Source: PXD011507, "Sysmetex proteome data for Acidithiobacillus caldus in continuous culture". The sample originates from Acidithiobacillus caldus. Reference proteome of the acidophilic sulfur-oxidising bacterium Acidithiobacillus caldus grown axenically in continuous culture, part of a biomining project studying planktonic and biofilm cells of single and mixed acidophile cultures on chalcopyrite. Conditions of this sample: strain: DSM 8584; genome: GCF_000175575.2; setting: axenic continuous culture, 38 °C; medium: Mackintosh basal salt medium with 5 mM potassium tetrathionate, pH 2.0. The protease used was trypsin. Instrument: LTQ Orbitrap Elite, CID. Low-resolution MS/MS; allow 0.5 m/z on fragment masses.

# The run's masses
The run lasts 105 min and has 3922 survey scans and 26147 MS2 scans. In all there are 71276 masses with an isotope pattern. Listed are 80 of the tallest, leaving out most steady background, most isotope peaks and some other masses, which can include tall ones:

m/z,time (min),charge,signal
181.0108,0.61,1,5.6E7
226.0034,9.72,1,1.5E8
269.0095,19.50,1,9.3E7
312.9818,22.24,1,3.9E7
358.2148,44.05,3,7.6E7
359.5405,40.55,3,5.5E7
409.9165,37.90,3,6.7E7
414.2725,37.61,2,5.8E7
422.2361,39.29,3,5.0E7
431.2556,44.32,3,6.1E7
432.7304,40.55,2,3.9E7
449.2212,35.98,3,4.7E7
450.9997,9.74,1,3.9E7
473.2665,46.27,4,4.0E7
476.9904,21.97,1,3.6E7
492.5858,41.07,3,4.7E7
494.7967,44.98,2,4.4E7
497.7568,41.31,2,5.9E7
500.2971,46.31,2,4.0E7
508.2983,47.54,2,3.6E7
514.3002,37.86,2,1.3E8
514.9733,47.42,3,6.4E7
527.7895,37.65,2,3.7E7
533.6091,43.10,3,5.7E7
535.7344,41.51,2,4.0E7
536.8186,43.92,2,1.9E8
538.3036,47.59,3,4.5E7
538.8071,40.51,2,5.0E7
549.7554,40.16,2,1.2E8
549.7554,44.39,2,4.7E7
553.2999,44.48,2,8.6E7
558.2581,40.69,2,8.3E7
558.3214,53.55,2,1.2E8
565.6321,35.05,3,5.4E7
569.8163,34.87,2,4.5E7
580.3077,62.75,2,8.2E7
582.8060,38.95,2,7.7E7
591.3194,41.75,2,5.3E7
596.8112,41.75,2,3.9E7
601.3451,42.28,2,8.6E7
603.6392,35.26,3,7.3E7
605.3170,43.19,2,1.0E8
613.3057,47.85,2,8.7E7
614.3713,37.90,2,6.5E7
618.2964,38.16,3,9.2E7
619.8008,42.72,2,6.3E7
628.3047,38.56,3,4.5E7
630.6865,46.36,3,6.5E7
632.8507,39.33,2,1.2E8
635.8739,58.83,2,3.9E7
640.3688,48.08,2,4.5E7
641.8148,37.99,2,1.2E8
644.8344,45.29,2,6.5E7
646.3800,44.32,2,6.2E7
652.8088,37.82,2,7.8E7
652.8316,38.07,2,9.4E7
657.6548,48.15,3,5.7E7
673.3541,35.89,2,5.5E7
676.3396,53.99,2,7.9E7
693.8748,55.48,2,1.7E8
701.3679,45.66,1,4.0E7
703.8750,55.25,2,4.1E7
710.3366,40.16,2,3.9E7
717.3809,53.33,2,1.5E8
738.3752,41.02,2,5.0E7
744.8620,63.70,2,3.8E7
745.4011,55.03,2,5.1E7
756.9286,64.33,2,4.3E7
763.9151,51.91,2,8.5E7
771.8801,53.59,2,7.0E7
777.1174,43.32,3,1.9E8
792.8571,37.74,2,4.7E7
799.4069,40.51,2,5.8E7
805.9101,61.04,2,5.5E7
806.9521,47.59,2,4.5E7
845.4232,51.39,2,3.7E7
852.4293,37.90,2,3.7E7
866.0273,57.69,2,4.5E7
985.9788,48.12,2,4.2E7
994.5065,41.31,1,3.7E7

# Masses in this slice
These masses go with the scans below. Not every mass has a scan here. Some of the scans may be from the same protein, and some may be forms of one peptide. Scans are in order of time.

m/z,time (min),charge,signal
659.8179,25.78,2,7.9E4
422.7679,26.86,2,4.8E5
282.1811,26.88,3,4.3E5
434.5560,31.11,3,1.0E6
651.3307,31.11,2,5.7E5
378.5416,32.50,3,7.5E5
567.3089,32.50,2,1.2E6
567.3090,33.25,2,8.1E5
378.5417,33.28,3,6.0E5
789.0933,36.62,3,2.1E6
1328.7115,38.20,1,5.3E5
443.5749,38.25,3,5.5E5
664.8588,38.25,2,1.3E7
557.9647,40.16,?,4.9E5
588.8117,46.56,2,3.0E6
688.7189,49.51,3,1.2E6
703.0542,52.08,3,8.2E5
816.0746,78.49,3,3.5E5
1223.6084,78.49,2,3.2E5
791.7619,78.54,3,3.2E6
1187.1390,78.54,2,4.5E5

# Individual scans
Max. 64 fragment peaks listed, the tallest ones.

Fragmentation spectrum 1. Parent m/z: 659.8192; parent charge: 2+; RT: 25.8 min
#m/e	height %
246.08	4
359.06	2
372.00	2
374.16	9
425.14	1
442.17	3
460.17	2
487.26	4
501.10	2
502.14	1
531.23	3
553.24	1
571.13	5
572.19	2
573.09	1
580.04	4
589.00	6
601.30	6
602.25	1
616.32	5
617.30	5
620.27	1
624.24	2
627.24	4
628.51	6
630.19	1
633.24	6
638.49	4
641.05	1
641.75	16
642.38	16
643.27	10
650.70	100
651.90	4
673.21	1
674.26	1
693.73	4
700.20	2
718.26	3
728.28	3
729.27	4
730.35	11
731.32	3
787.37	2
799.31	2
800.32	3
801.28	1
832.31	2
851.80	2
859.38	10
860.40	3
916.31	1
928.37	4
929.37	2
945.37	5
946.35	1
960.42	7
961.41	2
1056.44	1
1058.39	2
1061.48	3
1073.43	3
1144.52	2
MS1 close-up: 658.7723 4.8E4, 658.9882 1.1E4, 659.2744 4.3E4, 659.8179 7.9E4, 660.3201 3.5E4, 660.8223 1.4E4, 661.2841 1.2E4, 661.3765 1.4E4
Candidate sequences:
- AADTTEENLQAR (prob. 99%)
Protein: Glutamine-dependent NAD(+) synthetase (nadE, A0A1E7YT75)
Peaks accounted for: {"precursor-H2O 2+": 650.70, "y6": 730.35, "y7": 859.38, "y3": 374.16, "y8": 960.42, "y5": 601.30, "b6-H2O": 571.13, "b9": 945.37, "y4": 487.26, "y2": 246.08, "b9-NH3": 928.37, "b10": 1073.43, "b5-H2O": 442.17, "y7 13C": 860.40, "b7": 718.26, "y6 13C": 731.32, "y9": 1061.48, "y9 2+": 531.23, "b5": 460.17, "b4": 359.06, "b9-NH3 13C": 929.37, "y8 13C": 961.41, "b8": 832.31, "y5 13C": 602.25, "b9 13C": 946.35}

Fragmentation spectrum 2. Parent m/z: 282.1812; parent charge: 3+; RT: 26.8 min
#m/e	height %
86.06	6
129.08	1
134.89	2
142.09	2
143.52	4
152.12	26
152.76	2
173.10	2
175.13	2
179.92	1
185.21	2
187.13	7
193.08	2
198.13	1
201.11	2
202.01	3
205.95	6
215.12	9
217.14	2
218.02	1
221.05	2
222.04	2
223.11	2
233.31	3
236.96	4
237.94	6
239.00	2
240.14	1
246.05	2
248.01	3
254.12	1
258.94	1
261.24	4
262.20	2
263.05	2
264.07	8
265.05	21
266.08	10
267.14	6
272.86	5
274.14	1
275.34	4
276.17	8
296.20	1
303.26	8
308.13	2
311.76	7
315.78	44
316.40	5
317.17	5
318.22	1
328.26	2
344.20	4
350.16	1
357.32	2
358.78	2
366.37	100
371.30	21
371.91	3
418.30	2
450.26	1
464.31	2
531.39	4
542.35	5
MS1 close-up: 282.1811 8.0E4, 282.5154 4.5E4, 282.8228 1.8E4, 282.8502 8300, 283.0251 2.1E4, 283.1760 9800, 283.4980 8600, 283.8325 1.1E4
Candidate sequences:
- ITVIDRK (prob. 99%)
Protein: Pyridine nucleotide-disulfide oxidoreductase (BAE27_04935, A0A1E7YP95)
Peaks accounted for: {"y6 2+": 366.37, "y5 2+": 315.78, "y2 2+": 152.12, "b2": 215.12, "y2": 303.26, "a2": 187.13, "b5": 542.35, "y4": 531.39}

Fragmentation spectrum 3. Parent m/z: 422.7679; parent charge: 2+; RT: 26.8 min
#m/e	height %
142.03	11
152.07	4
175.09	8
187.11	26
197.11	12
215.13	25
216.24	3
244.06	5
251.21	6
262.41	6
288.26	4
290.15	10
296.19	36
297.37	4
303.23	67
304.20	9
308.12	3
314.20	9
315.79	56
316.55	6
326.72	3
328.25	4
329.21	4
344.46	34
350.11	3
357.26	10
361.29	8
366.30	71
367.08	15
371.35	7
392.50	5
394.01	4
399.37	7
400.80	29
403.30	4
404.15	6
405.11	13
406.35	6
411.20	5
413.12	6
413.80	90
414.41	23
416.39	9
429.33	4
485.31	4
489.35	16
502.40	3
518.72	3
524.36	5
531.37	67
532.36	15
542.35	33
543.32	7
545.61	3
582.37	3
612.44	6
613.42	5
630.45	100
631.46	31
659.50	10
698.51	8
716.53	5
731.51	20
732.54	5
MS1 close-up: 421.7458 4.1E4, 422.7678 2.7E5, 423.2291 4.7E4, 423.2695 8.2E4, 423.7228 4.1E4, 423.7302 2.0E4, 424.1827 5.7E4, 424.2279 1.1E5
The same neutral mass as scan 2, in a different charge state and at about the same time. Recurring here: scan 2's b2, b5, y2, y4, y5 2+ and y6 2+.
Candidate sequences:
- ITVIDRK (prob. 90%)
Protein: Pyridine nucleotide-disulfide oxidoreductase (BAE27_04935, A0A1E7YP95)
Peaks accounted for: {"y5": 630.45, "precursor-H2O 2+": 413.80, "y6 2+": 366.30, "y2": 303.23, "y4": 531.37, "y5 2+": 315.79, "b3-H2O": 296.19, "b5": 542.35, "y5 13C": 631.46, "a2": 187.11, "b2": 215.13, "y6": 731.51, "y4 13C": 532.36, "b2-H2O": 197.11, "y6-H2O 2+": 357.26, "b3": 314.20, "b6": 698.51, "b5 13C": 543.32, "a4": 399.37, "y5-H2O": 612.44, "y6 13C": 732.54, "b5-H2O": 524.36}

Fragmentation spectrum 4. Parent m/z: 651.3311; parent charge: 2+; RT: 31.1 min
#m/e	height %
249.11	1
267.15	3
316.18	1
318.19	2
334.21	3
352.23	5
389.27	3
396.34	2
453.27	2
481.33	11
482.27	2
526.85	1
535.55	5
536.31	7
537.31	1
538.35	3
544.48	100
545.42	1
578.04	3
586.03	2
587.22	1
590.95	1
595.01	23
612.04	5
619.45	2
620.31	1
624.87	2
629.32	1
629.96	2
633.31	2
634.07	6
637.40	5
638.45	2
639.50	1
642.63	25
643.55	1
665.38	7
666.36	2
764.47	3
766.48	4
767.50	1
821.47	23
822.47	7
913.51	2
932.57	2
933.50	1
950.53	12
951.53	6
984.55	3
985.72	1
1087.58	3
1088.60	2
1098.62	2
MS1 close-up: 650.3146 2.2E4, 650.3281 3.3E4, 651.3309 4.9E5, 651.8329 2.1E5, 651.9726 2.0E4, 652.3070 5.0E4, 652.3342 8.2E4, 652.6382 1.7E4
Candidate sequences:
- ITHEGVEFANGK (prob. 99%)
Protein: Pyridine nucleotide-disulfide oxidoreductase (BAE27_04935, A0A1E7YP95)
Peaks accounted for: {"y10 2+": 544.48, "precursor-H2O 2+": 642.63, "y11 2+": 595.01, "y8": 821.47, "y9": 950.53, "b4": 481.33, "y8 13C": 822.47, "y6": 665.38, "y5": 536.31, "y9 13C": 951.53, "b3": 352.23, "b6": 637.40, "b7": 766.48, "y10": 1087.58, "b5": 538.35, "b9": 984.55, "y4": 389.27, "b3-H2O": 334.21, "y7": 764.47, "b8": 913.51, "y6 13C": 666.36, "a4": 453.27, "y10 13C": 1088.60, "b6 13C": 638.45, "b10": 1098.62, "b4 13C": 482.27, "b7 13C": 767.50, "y5 13C": 537.31, "b9 13C": 985.72}

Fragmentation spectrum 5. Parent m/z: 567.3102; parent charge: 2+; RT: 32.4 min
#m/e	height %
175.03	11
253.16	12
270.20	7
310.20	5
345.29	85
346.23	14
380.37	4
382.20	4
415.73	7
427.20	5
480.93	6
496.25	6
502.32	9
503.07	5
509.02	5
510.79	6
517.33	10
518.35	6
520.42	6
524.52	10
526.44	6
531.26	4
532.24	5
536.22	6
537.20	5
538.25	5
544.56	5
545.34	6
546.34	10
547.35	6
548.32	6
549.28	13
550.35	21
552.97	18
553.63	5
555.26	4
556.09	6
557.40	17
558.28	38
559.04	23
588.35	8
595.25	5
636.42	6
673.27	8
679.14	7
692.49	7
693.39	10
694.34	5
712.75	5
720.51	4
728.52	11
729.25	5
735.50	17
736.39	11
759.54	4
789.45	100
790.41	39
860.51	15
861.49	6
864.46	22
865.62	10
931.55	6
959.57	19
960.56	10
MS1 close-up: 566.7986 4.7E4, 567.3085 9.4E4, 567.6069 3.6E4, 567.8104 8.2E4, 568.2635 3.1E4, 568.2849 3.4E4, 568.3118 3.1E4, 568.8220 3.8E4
Candidate sequences:
- IREFAGDAVR (prob. 99%)
Protein: Pyridine nucleotide-disulfide oxidoreductase (BAE27_04935, A0A1E7YP95)
Peaks accounted for: {"b7": 789.45, "y3": 345.29, "b7 13C": 790.41, "precursor-H2O 2+": 558.28, "y8": 864.46, "b9": 959.57, "y7": 735.50, "b8": 860.51, "b2-NH3": 253.16, "y1": 175.03, "b4": 546.34, "y5": 517.33, "b9 13C": 960.56, "y8 13C": 865.62, "y6": 588.35, "b2": 270.20, "a9": 931.55, "y9 2+": 510.79, "b8 13C": 861.49, "b3-NH3": 382.20}

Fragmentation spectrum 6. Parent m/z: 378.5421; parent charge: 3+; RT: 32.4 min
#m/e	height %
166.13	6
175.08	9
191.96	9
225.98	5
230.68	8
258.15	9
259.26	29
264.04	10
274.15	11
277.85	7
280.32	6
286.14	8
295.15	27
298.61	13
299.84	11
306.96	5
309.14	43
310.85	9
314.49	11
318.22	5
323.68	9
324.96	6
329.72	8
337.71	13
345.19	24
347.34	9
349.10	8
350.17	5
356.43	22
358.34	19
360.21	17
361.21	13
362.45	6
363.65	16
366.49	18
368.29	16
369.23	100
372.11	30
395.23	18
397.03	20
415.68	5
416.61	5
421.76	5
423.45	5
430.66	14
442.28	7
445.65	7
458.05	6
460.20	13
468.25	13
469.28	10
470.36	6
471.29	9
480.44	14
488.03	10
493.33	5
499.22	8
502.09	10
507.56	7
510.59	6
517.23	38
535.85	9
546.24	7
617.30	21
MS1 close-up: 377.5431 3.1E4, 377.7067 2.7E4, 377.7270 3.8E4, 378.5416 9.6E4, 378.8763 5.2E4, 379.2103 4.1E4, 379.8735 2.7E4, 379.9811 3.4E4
Same neutral mass as scan 5, in a different charge state and at about the same time. Shared peaks include scan 5's b4, y1, y3 and y5.
Candidate sequences:
- IREFAGDAVR (prob. 99%)
Protein: Pyridine nucleotide-disulfide oxidoreductase (BAE27_04935, A0A1E7YP95)
Peaks accounted for: {"b5 2+": 309.14, "y5": 517.23, "y5 2+": 259.26, "y3": 345.19, "b5": 617.30, "b7 2+": 395.23, "y7 2+": 368.29, "b9 2+": 480.44, "b8 2+": 430.66, "y4": 460.20, "b6 2+": 337.71, "y2": 274.15, "y1": 175.08, "b4": 546.24, "y4-H2O": 442.28}

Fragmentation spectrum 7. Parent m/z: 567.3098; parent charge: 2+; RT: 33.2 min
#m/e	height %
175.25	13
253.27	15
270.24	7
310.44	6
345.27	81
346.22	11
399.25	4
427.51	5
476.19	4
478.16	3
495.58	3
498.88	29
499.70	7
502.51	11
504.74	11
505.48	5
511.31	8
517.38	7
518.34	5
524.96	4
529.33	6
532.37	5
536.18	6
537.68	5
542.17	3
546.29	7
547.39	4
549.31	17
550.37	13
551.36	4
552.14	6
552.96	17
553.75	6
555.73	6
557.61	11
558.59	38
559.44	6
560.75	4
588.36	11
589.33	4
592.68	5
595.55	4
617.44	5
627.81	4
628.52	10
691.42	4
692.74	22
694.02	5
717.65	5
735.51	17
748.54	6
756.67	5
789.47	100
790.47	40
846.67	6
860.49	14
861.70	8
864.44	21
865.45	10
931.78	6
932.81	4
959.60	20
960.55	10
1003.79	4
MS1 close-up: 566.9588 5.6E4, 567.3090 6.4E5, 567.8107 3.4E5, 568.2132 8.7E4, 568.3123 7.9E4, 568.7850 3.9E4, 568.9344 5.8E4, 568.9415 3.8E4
Same neutral mass as scan 6, at another charge. Shared peaks include scan 6's b4, b5, y1, y3 and y5.
Candidate sequences:
- IREFAGDAVR (prob. 99%)
Protein: Pyridine nucleotide-disulfide oxidoreductase (BAE27_04935, A0A1E7YP95)
Peaks accounted for: {"b7": 789.47, "y3": 345.27, "b7 13C": 790.47, "precursor-H2O 2+": 558.59, "y8": 864.44, "b9": 959.60, "y7": 735.51, "b2-NH3": 253.27, "b8": 860.49, "y1": 175.25, "y6": 588.36, "y8 13C": 865.45, "b9 13C": 960.55, "b4": 546.29, "y5": 517.38, "b2": 270.24, "b4-NH3": 529.33, "b5": 617.44, "y6 13C": 589.33, "b3": 399.25}

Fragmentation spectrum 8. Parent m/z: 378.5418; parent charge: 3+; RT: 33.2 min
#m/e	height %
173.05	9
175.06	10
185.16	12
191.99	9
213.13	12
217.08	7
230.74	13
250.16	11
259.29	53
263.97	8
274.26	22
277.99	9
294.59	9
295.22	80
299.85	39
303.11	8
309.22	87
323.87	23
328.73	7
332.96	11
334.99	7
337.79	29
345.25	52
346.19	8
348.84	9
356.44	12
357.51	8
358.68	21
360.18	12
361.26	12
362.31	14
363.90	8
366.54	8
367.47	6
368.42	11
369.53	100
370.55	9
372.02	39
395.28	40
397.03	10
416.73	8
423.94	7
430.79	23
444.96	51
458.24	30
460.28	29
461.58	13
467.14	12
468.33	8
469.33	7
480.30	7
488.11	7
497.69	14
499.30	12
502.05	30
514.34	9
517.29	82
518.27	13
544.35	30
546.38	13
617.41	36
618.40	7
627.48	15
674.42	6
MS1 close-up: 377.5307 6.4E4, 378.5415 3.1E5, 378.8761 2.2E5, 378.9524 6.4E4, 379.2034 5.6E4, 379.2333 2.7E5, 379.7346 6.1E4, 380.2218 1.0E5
Same precursor as scan 6. Shared peaks include scan 6's b9 2+, y1, y2, y3, y4, y5, y5 2+ and y7 2+.
Candidate sequences:
- IREFAGDAVR (prob. 99%)
Protein: Pyridine nucleotide-disulfide oxidoreductase (BAE27_04935, A0A1E7YP95)
Peaks accounted for: {"b5 2+": 309.22, "y5": 517.29, "y5 2+": 259.29, "y3": 345.25, "b7 2+": 395.28, "b5": 617.41, "b6 2+": 337.79, "y4": 460.28, "b8 2+": 430.79, "y2": 274.26, "b4": 546.38, "y5 13C": 518.27, "y7 2+": 368.42, "y1": 175.06, "b5 13C": 618.40, "b6-H2O 2+": 328.73, "y8-H2O 2+": 423.94, "b9 2+": 480.30, "b6": 674.42}

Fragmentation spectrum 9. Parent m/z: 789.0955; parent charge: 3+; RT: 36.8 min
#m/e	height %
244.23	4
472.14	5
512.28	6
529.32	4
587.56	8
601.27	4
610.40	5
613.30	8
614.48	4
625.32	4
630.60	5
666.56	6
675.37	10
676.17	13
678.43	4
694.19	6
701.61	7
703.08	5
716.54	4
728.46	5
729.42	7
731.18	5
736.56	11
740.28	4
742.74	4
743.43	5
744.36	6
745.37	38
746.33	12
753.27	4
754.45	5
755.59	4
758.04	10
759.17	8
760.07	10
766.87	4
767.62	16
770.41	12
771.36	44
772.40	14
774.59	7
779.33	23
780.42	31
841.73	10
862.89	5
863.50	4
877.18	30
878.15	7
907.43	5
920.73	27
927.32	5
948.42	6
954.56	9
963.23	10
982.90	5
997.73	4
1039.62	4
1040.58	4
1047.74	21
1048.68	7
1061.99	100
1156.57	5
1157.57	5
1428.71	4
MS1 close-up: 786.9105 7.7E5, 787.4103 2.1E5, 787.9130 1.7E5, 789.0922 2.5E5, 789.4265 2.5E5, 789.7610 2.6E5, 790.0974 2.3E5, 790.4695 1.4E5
Candidate sequences: not identified

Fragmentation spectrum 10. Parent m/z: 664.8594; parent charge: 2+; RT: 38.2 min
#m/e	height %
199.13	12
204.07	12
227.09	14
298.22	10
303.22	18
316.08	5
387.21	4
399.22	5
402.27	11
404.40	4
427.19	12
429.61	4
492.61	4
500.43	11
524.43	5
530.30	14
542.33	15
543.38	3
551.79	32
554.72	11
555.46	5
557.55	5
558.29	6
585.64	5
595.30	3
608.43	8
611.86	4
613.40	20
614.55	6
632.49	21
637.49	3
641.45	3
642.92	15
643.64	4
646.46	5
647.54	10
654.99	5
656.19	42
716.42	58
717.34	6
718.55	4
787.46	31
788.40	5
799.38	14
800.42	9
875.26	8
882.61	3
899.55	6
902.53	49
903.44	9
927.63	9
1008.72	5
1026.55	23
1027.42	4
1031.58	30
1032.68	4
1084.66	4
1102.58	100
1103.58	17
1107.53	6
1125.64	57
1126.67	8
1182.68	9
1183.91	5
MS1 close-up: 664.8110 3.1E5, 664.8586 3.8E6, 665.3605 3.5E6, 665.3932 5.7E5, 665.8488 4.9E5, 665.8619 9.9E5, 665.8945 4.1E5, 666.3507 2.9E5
Candidate sequences:
- LIAEDAGEQVVGK (prob. 99%)
Protein: Pyridine nucleotide-disulfide oxidoreductase (BAE27_04935, A0A1E7YP95)
Peaks accounted for: {"y11": 1102.58, "y7": 716.42, "b11": 1125.64, "y9": 902.53, "precursor-H2O 2+": 656.19, "y11 2+": 551.79, "y8": 787.46, "y10": 1031.58, "b10": 1026.55, "b6": 613.40, "y3": 303.22, "y11 13C": 1103.58, "b5": 542.33, "b2": 227.09, "b8": 799.38, "y5": 530.30, "b4": 427.19, "y2": 204.07, "a2": 199.13, "y4": 402.27, "b3": 298.22, "b12": 1182.68, "y9 13C": 903.44, "b8 13C": 800.42, "y12 2+": 608.43, "b11 13C": 1126.67, "b6 13C": 614.55, "b11-H2O": 1107.53, "a9": 899.55, "y7 13C": 717.34, "b5-H2O": 524.43, "y8 13C": 788.40, "a4": 399.22, "y10 13C": 1032.68, "y11-H2O": 1084.66, "b10 13C": 1027.42, "y6-H2O": 641.45, "b6-H2O": 595.30, "b5 13C": 543.38}

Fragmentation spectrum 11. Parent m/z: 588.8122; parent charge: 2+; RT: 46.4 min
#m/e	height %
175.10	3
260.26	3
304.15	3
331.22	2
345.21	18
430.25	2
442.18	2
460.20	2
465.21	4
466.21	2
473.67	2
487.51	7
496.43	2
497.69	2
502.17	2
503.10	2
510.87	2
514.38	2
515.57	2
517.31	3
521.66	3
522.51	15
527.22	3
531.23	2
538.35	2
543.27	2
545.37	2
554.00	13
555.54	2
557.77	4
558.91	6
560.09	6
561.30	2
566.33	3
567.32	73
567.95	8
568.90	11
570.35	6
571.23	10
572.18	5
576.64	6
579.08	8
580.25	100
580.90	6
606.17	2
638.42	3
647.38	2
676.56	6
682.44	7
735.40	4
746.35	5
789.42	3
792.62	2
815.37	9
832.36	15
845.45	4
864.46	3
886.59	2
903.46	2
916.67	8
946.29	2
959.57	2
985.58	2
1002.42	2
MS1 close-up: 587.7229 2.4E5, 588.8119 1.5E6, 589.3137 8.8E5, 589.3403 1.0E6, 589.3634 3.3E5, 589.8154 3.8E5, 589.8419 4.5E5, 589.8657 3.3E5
Relative to scan 5, the neutral mass is about 43.00 Da heavier. The peaks in common include that scan's y1, y3, y5, y7 and y8. Moved by the same mass: that scan's b7 to 832.36, b8 to 903.46.
Candidate sequences:
- (carb)-IREFAGDAVR (prob. 85%)
Protein: Pyridine nucleotide-disulfide oxidoreductase (BAE27_04935, A0A1E7YP95)
Peaks accounted for: {"precursor-H2O 2+": 580.25, "y3": 345.21, "b7": 832.36, "b4-H2O or y6-NH3": 571.23, "b7-NH3": 815.37, "y6-H2O": 570.35, "y7": 735.40, "y8": 864.46, "y1": 175.10, "y5": 517.31, "y4": 460.20, "b8": 903.46}

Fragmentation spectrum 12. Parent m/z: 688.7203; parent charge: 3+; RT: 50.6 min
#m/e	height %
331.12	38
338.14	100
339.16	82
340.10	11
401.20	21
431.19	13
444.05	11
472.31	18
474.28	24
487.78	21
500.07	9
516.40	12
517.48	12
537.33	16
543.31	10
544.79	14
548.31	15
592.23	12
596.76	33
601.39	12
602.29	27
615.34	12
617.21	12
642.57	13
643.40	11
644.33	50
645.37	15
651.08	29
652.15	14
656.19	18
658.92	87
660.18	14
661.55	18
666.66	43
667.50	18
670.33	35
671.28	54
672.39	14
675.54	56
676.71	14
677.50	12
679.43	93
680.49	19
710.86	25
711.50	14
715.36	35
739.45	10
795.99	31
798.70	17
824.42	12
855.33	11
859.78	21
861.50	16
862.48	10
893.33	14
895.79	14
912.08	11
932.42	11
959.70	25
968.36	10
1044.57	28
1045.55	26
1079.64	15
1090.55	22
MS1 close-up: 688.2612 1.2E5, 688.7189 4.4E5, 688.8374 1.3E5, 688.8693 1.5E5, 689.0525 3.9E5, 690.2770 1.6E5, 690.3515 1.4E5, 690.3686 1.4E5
Candidate sequences:
- SNKPHVVVLGGNFAGLGAAQK (prob. 99%)
Protein: Pyridine nucleotide-disulfide oxidoreductase (BAE27_04935, A0A1E7YP95)
Peaks accounted for: {"b13 2+": 675.54, "y7": 644.33, "y8": 715.36, "b16 2+": 795.99, "y13 2+ or b12 2+": 602.29, "b14 2+": 710.86, "b20 2+": 959.70, "y5": 474.28, "y12": 1090.55, "b8": 861.50, "b11 2+": 544.79, "b19 2+": 895.79, "b8 2+": 431.19, "y11 2+": 517.48, "b17 2+": 824.42, "b10 2+": 516.40, "b15 2+": 739.45}

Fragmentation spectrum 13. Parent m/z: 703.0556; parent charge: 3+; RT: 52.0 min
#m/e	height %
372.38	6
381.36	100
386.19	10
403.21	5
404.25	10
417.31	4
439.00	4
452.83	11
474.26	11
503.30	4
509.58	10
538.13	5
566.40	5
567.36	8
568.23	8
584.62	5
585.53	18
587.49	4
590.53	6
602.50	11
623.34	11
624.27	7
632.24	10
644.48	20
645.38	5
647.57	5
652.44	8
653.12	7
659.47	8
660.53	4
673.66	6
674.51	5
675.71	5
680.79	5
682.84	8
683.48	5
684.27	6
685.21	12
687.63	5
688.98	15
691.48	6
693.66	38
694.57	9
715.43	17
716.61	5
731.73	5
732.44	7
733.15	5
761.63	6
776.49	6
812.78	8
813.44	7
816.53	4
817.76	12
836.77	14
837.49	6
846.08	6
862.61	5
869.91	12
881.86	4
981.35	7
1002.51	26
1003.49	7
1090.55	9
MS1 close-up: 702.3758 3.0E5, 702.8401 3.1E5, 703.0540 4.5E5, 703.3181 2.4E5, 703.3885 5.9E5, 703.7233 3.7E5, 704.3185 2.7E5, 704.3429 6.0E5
Relative to scan 12, the neutral mass is about 43.01 Da heavier. Shared peaks include that scan's y5, y7, y8 and y12. Shifted by that mass, divided by the ion's charge: that scan's b8 2+ to 452.83, b11 2+ to 566.40, b14 2+ to 732.44, b16 2+ to 817.76, b17 2+ to 846.08.
Candidate sequences:
- (carb)-SNKPHVVVLGGNFAGLGAAQK (prob. 65%)
Protein: Pyridine nucleotide-disulfide oxidoreductase (BAE27_04935, A0A1E7YP95), if the peptide is right
Peaks accounted for: {"y7": 644.48, "y8": 715.43, "b16 2+": 817.76, "b12 2+": 623.34, "y5": 474.26, "y13 2+": 602.50, "b8 2+": 452.83, "b9 2+": 509.58, "y12": 1090.55, "b14 2+": 732.44, "b17 2+": 846.08, "y7 13C": 645.38, "y8 13C": 716.61, "b11 2+": 566.40, "y9": 862.61, "y6": 587.49, "y4": 417.31}

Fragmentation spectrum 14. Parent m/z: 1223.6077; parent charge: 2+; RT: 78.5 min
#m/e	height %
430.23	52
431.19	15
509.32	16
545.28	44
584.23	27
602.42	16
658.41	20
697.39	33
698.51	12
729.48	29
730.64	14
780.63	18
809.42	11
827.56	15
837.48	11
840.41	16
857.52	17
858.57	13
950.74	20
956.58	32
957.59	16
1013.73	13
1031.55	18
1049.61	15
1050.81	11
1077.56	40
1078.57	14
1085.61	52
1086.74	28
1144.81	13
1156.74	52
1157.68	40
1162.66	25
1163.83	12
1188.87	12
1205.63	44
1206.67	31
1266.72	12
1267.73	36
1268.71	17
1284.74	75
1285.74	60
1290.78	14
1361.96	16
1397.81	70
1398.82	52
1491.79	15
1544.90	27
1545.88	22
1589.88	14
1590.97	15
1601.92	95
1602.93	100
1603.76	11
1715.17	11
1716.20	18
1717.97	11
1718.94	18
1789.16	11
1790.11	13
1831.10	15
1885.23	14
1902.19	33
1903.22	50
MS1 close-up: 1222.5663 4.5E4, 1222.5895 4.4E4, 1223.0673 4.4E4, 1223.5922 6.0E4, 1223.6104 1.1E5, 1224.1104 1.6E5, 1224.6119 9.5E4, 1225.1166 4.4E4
Candidate sequences:
- STLAEDDIGFIQAEVQALDPDAK (prob. 99%)
Protein: Pyridine nucleotide-disulfide oxidoreductase (BAE27_04935, A0A1E7YP95)
Peaks accounted for: {"y15 13C": 1602.93, "y15": 1601.92, "y12": 1284.74, "y13": 1397.81, "y12 13C": 1285.74, "y4": 430.23, "y11": 1156.74, "y10": 1085.61, "y13 13C": 1398.82, "y5": 545.28, "y11 13C": 1157.68, "y12-NH3": 1267.73, "b18": 1902.19, "y9": 956.58, "y7": 729.48, "y10 13C": 1086.74, "y14": 1544.90, "b11": 1162.66, "y14 13C": 1545.88, "y6": 658.41, "b10-H2O": 1031.55, "y12-NH3 13C": 1268.71, "y8": 857.52, "y8-NH3": 840.41, "y9 13C": 957.59, "y4 13C": 431.19, "b15 13C": 1590.97, "b8-H2O": 827.56, "b10": 1049.61, "b15": 1589.88, "y7 13C": 730.64, "b12": 1290.78, "y12-H2O": 1266.72, "b11 13C": 1163.83, "b16": 1717.97}

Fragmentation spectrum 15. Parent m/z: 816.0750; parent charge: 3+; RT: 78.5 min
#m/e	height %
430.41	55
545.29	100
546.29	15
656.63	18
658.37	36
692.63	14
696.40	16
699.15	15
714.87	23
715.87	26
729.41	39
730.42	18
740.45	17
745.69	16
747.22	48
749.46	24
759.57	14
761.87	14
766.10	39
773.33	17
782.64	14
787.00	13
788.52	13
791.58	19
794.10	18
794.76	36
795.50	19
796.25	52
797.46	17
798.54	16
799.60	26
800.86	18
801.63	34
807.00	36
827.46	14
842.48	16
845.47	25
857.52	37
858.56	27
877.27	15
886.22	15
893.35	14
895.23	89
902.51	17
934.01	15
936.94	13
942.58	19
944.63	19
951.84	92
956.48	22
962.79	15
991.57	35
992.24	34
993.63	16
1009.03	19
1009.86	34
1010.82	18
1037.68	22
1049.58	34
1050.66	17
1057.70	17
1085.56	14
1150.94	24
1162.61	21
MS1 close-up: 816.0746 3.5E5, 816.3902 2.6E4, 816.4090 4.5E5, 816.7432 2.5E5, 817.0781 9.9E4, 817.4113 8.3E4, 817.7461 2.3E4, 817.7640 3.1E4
Same neutral mass as scan 14, in a different charge state and at about the same time. The peaks in common include scan 14's b11, y4, y5, y6, y7, y8, y9 and y10.
Candidate sequences:
- STLAEDDIGFIQAEVQALDPDAK (prob. 99%)
Protein: Pyridine nucleotide-disulfide oxidoreductase (BAE27_04935, A0A1E7YP95)
Peaks accounted for: {"y5": 545.29, "b18 2+": 951.84, "b17 2+": 895.23, "y4": 430.41, "y7": 729.41, "y8": 857.52, "y6": 658.37, "y15 2+": 801.63, "b10": 1049.58, "b8": 845.47, "y19 2+": 1037.68, "y9": 956.48, "b11": 1162.61, "b19 2+": 1009.03, "b15 2+": 795.50, "b18-H2O 2+": 942.58, "y7 13C": 730.42, "b10 13C": 1050.66, "b20 2+": 1057.70, "b9": 902.51, "y5 13C": 546.29, "y10": 1085.56, "b8-H2O": 827.46}

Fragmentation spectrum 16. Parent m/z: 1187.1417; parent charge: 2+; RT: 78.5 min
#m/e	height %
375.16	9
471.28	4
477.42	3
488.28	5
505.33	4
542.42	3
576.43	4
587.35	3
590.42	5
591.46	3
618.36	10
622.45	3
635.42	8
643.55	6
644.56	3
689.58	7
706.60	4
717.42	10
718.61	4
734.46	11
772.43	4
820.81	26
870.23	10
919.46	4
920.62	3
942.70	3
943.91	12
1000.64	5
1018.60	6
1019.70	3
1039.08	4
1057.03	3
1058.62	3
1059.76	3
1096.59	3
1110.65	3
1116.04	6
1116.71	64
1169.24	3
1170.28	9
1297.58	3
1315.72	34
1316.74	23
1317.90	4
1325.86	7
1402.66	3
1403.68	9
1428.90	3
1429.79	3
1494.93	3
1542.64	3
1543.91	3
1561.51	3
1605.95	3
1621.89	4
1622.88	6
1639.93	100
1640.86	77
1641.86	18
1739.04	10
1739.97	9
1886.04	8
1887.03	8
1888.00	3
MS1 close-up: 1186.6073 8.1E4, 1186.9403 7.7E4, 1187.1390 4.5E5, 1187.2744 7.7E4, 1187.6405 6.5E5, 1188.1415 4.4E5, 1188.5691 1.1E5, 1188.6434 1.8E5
Candidate sequences:
- NFLLFVPNIPAEVFEGRDPAK (prob. 99%)
Protein: Pyridine nucleotide-disulfide oxidoreductase (BAE27_04935, A0A1E7YP95)
Peaks accounted for: {"y15": 1639.93, "y15 13C": 1640.86, "y12": 1315.72, "y15 2+": 820.81, "y12 13C": 1316.74, "y17 2+": 943.91, "b6": 734.46, "b6-NH3": 717.42, "b5-NH3": 618.36, "y16": 1739.04, "y16 2+": 870.23, "y16 13C": 1739.97, "b3": 375.16, "y17 13C": 1887.03, "y17": 1886.04, "b5": 635.42, "y6": 643.55, "y15-NH3": 1622.88, "y9": 1018.60, "b4": 488.28, "y15-H2O": 1621.89, "b4-NH3": 471.28, "y8": 919.46, "b6-NH3 13C": 718.61, "y7": 772.43, "y9 13C": 1019.70, "y13": 1428.90, "y13 13C": 1429.79, "y6 13C": 644.56, "y8 13C": 920.62, "b9": 1058.62}

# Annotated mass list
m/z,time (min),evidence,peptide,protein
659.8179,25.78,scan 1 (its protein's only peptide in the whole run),AADTTEENLQAR,nadE (rests on one peptide)
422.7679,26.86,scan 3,ITVIDRK,Pyridine nucleotide-disulfide oxidoreductase (A0A1E7YP95)
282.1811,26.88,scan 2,ITVIDRK,Pyridine nucleotide-disulfide oxidoreductase (A0A1E7YP95)
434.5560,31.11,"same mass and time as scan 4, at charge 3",ITHEGVEFANGK,Pyridine nucleotide-disulfide oxidoreductase (A0A1E7YP95)
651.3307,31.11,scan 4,ITHEGVEFANGK,Pyridine nucleotide-disulfide oxidoreductase (A0A1E7YP95)
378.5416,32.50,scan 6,IREFAGDAVR,Pyridine nucleotide-disulfide oxidoreductase (A0A1E7YP95)
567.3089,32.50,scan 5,IREFAGDAVR,Pyridine nucleotide-disulfide oxidoreductase (A0A1E7YP95)
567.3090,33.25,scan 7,IREFAGDAVR,Pyridine nucleotide-disulfide oxidoreductase (A0A1E7YP95)
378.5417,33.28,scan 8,IREFAGDAVR,Pyridine nucleotide-disulfide oxidoreductase (A0A1E7YP95)
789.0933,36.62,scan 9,not assigned,-
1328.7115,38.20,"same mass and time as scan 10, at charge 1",LIAEDAGEQVVGK,Pyridine nucleotide-disulfide oxidoreductase (A0A1E7YP95)
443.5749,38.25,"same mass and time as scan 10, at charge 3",LIAEDAGEQVVGK,Pyridine nucleotide-disulfide oxidoreductase (A0A1E7YP95)
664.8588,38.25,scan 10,LIAEDAGEQVVGK,Pyridine nucleotide-disulfide oxidoreductase (A0A1E7YP95)
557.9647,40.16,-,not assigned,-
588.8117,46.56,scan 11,(carb)-IREFAGDAVR,Pyridine nucleotide-disulfide oxidoreductase (A0A1E7YP95)
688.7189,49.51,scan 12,SNKPHVVVLGGNFAGLGAAQK,Pyridine nucleotide-disulfide oxidoreductase (A0A1E7YP95)
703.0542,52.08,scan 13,(carb)-SNKPHVVVLGGNFAGLGAAQK (uncertain),"Pyridine nucleotide-disulfide oxidoreductase (A0A1E7YP95), if the peptide is right"
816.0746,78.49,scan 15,STLAEDDIGFIQAEVQALDPDAK,Pyridine nucleotide-disulfide oxidoreductase (A0A1E7YP95)
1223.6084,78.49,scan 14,STLAEDDIGFIQAEVQALDPDAK,Pyridine nucleotide-disulfide oxidoreductase (A0A1E7YP95)
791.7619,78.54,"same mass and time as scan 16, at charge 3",NFLLFVPNIPAEVFEGRDPAK,Pyridine nucleotide-disulfide oxidoreductase (A0A1E7YP95)
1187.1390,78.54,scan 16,NFLLFVPNIPAEVFEGRDPAK,Pyridine nucleotide-disulfide oxidoreductase (A0A1E7YP95)

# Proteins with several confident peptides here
- Scans 2, 3, 4, 5, 6, 7, 8, 10, 11, 12, 14, 15 and 16: 7 peptides of Pyridine nucleotide-disulfide oxidoreductase (BAE27_04935, A0A1E7YP95). These scans cover residues 2-60, 68-90, 222-234 and 256-267 of its 430 residues. Scan 13 may belong here too.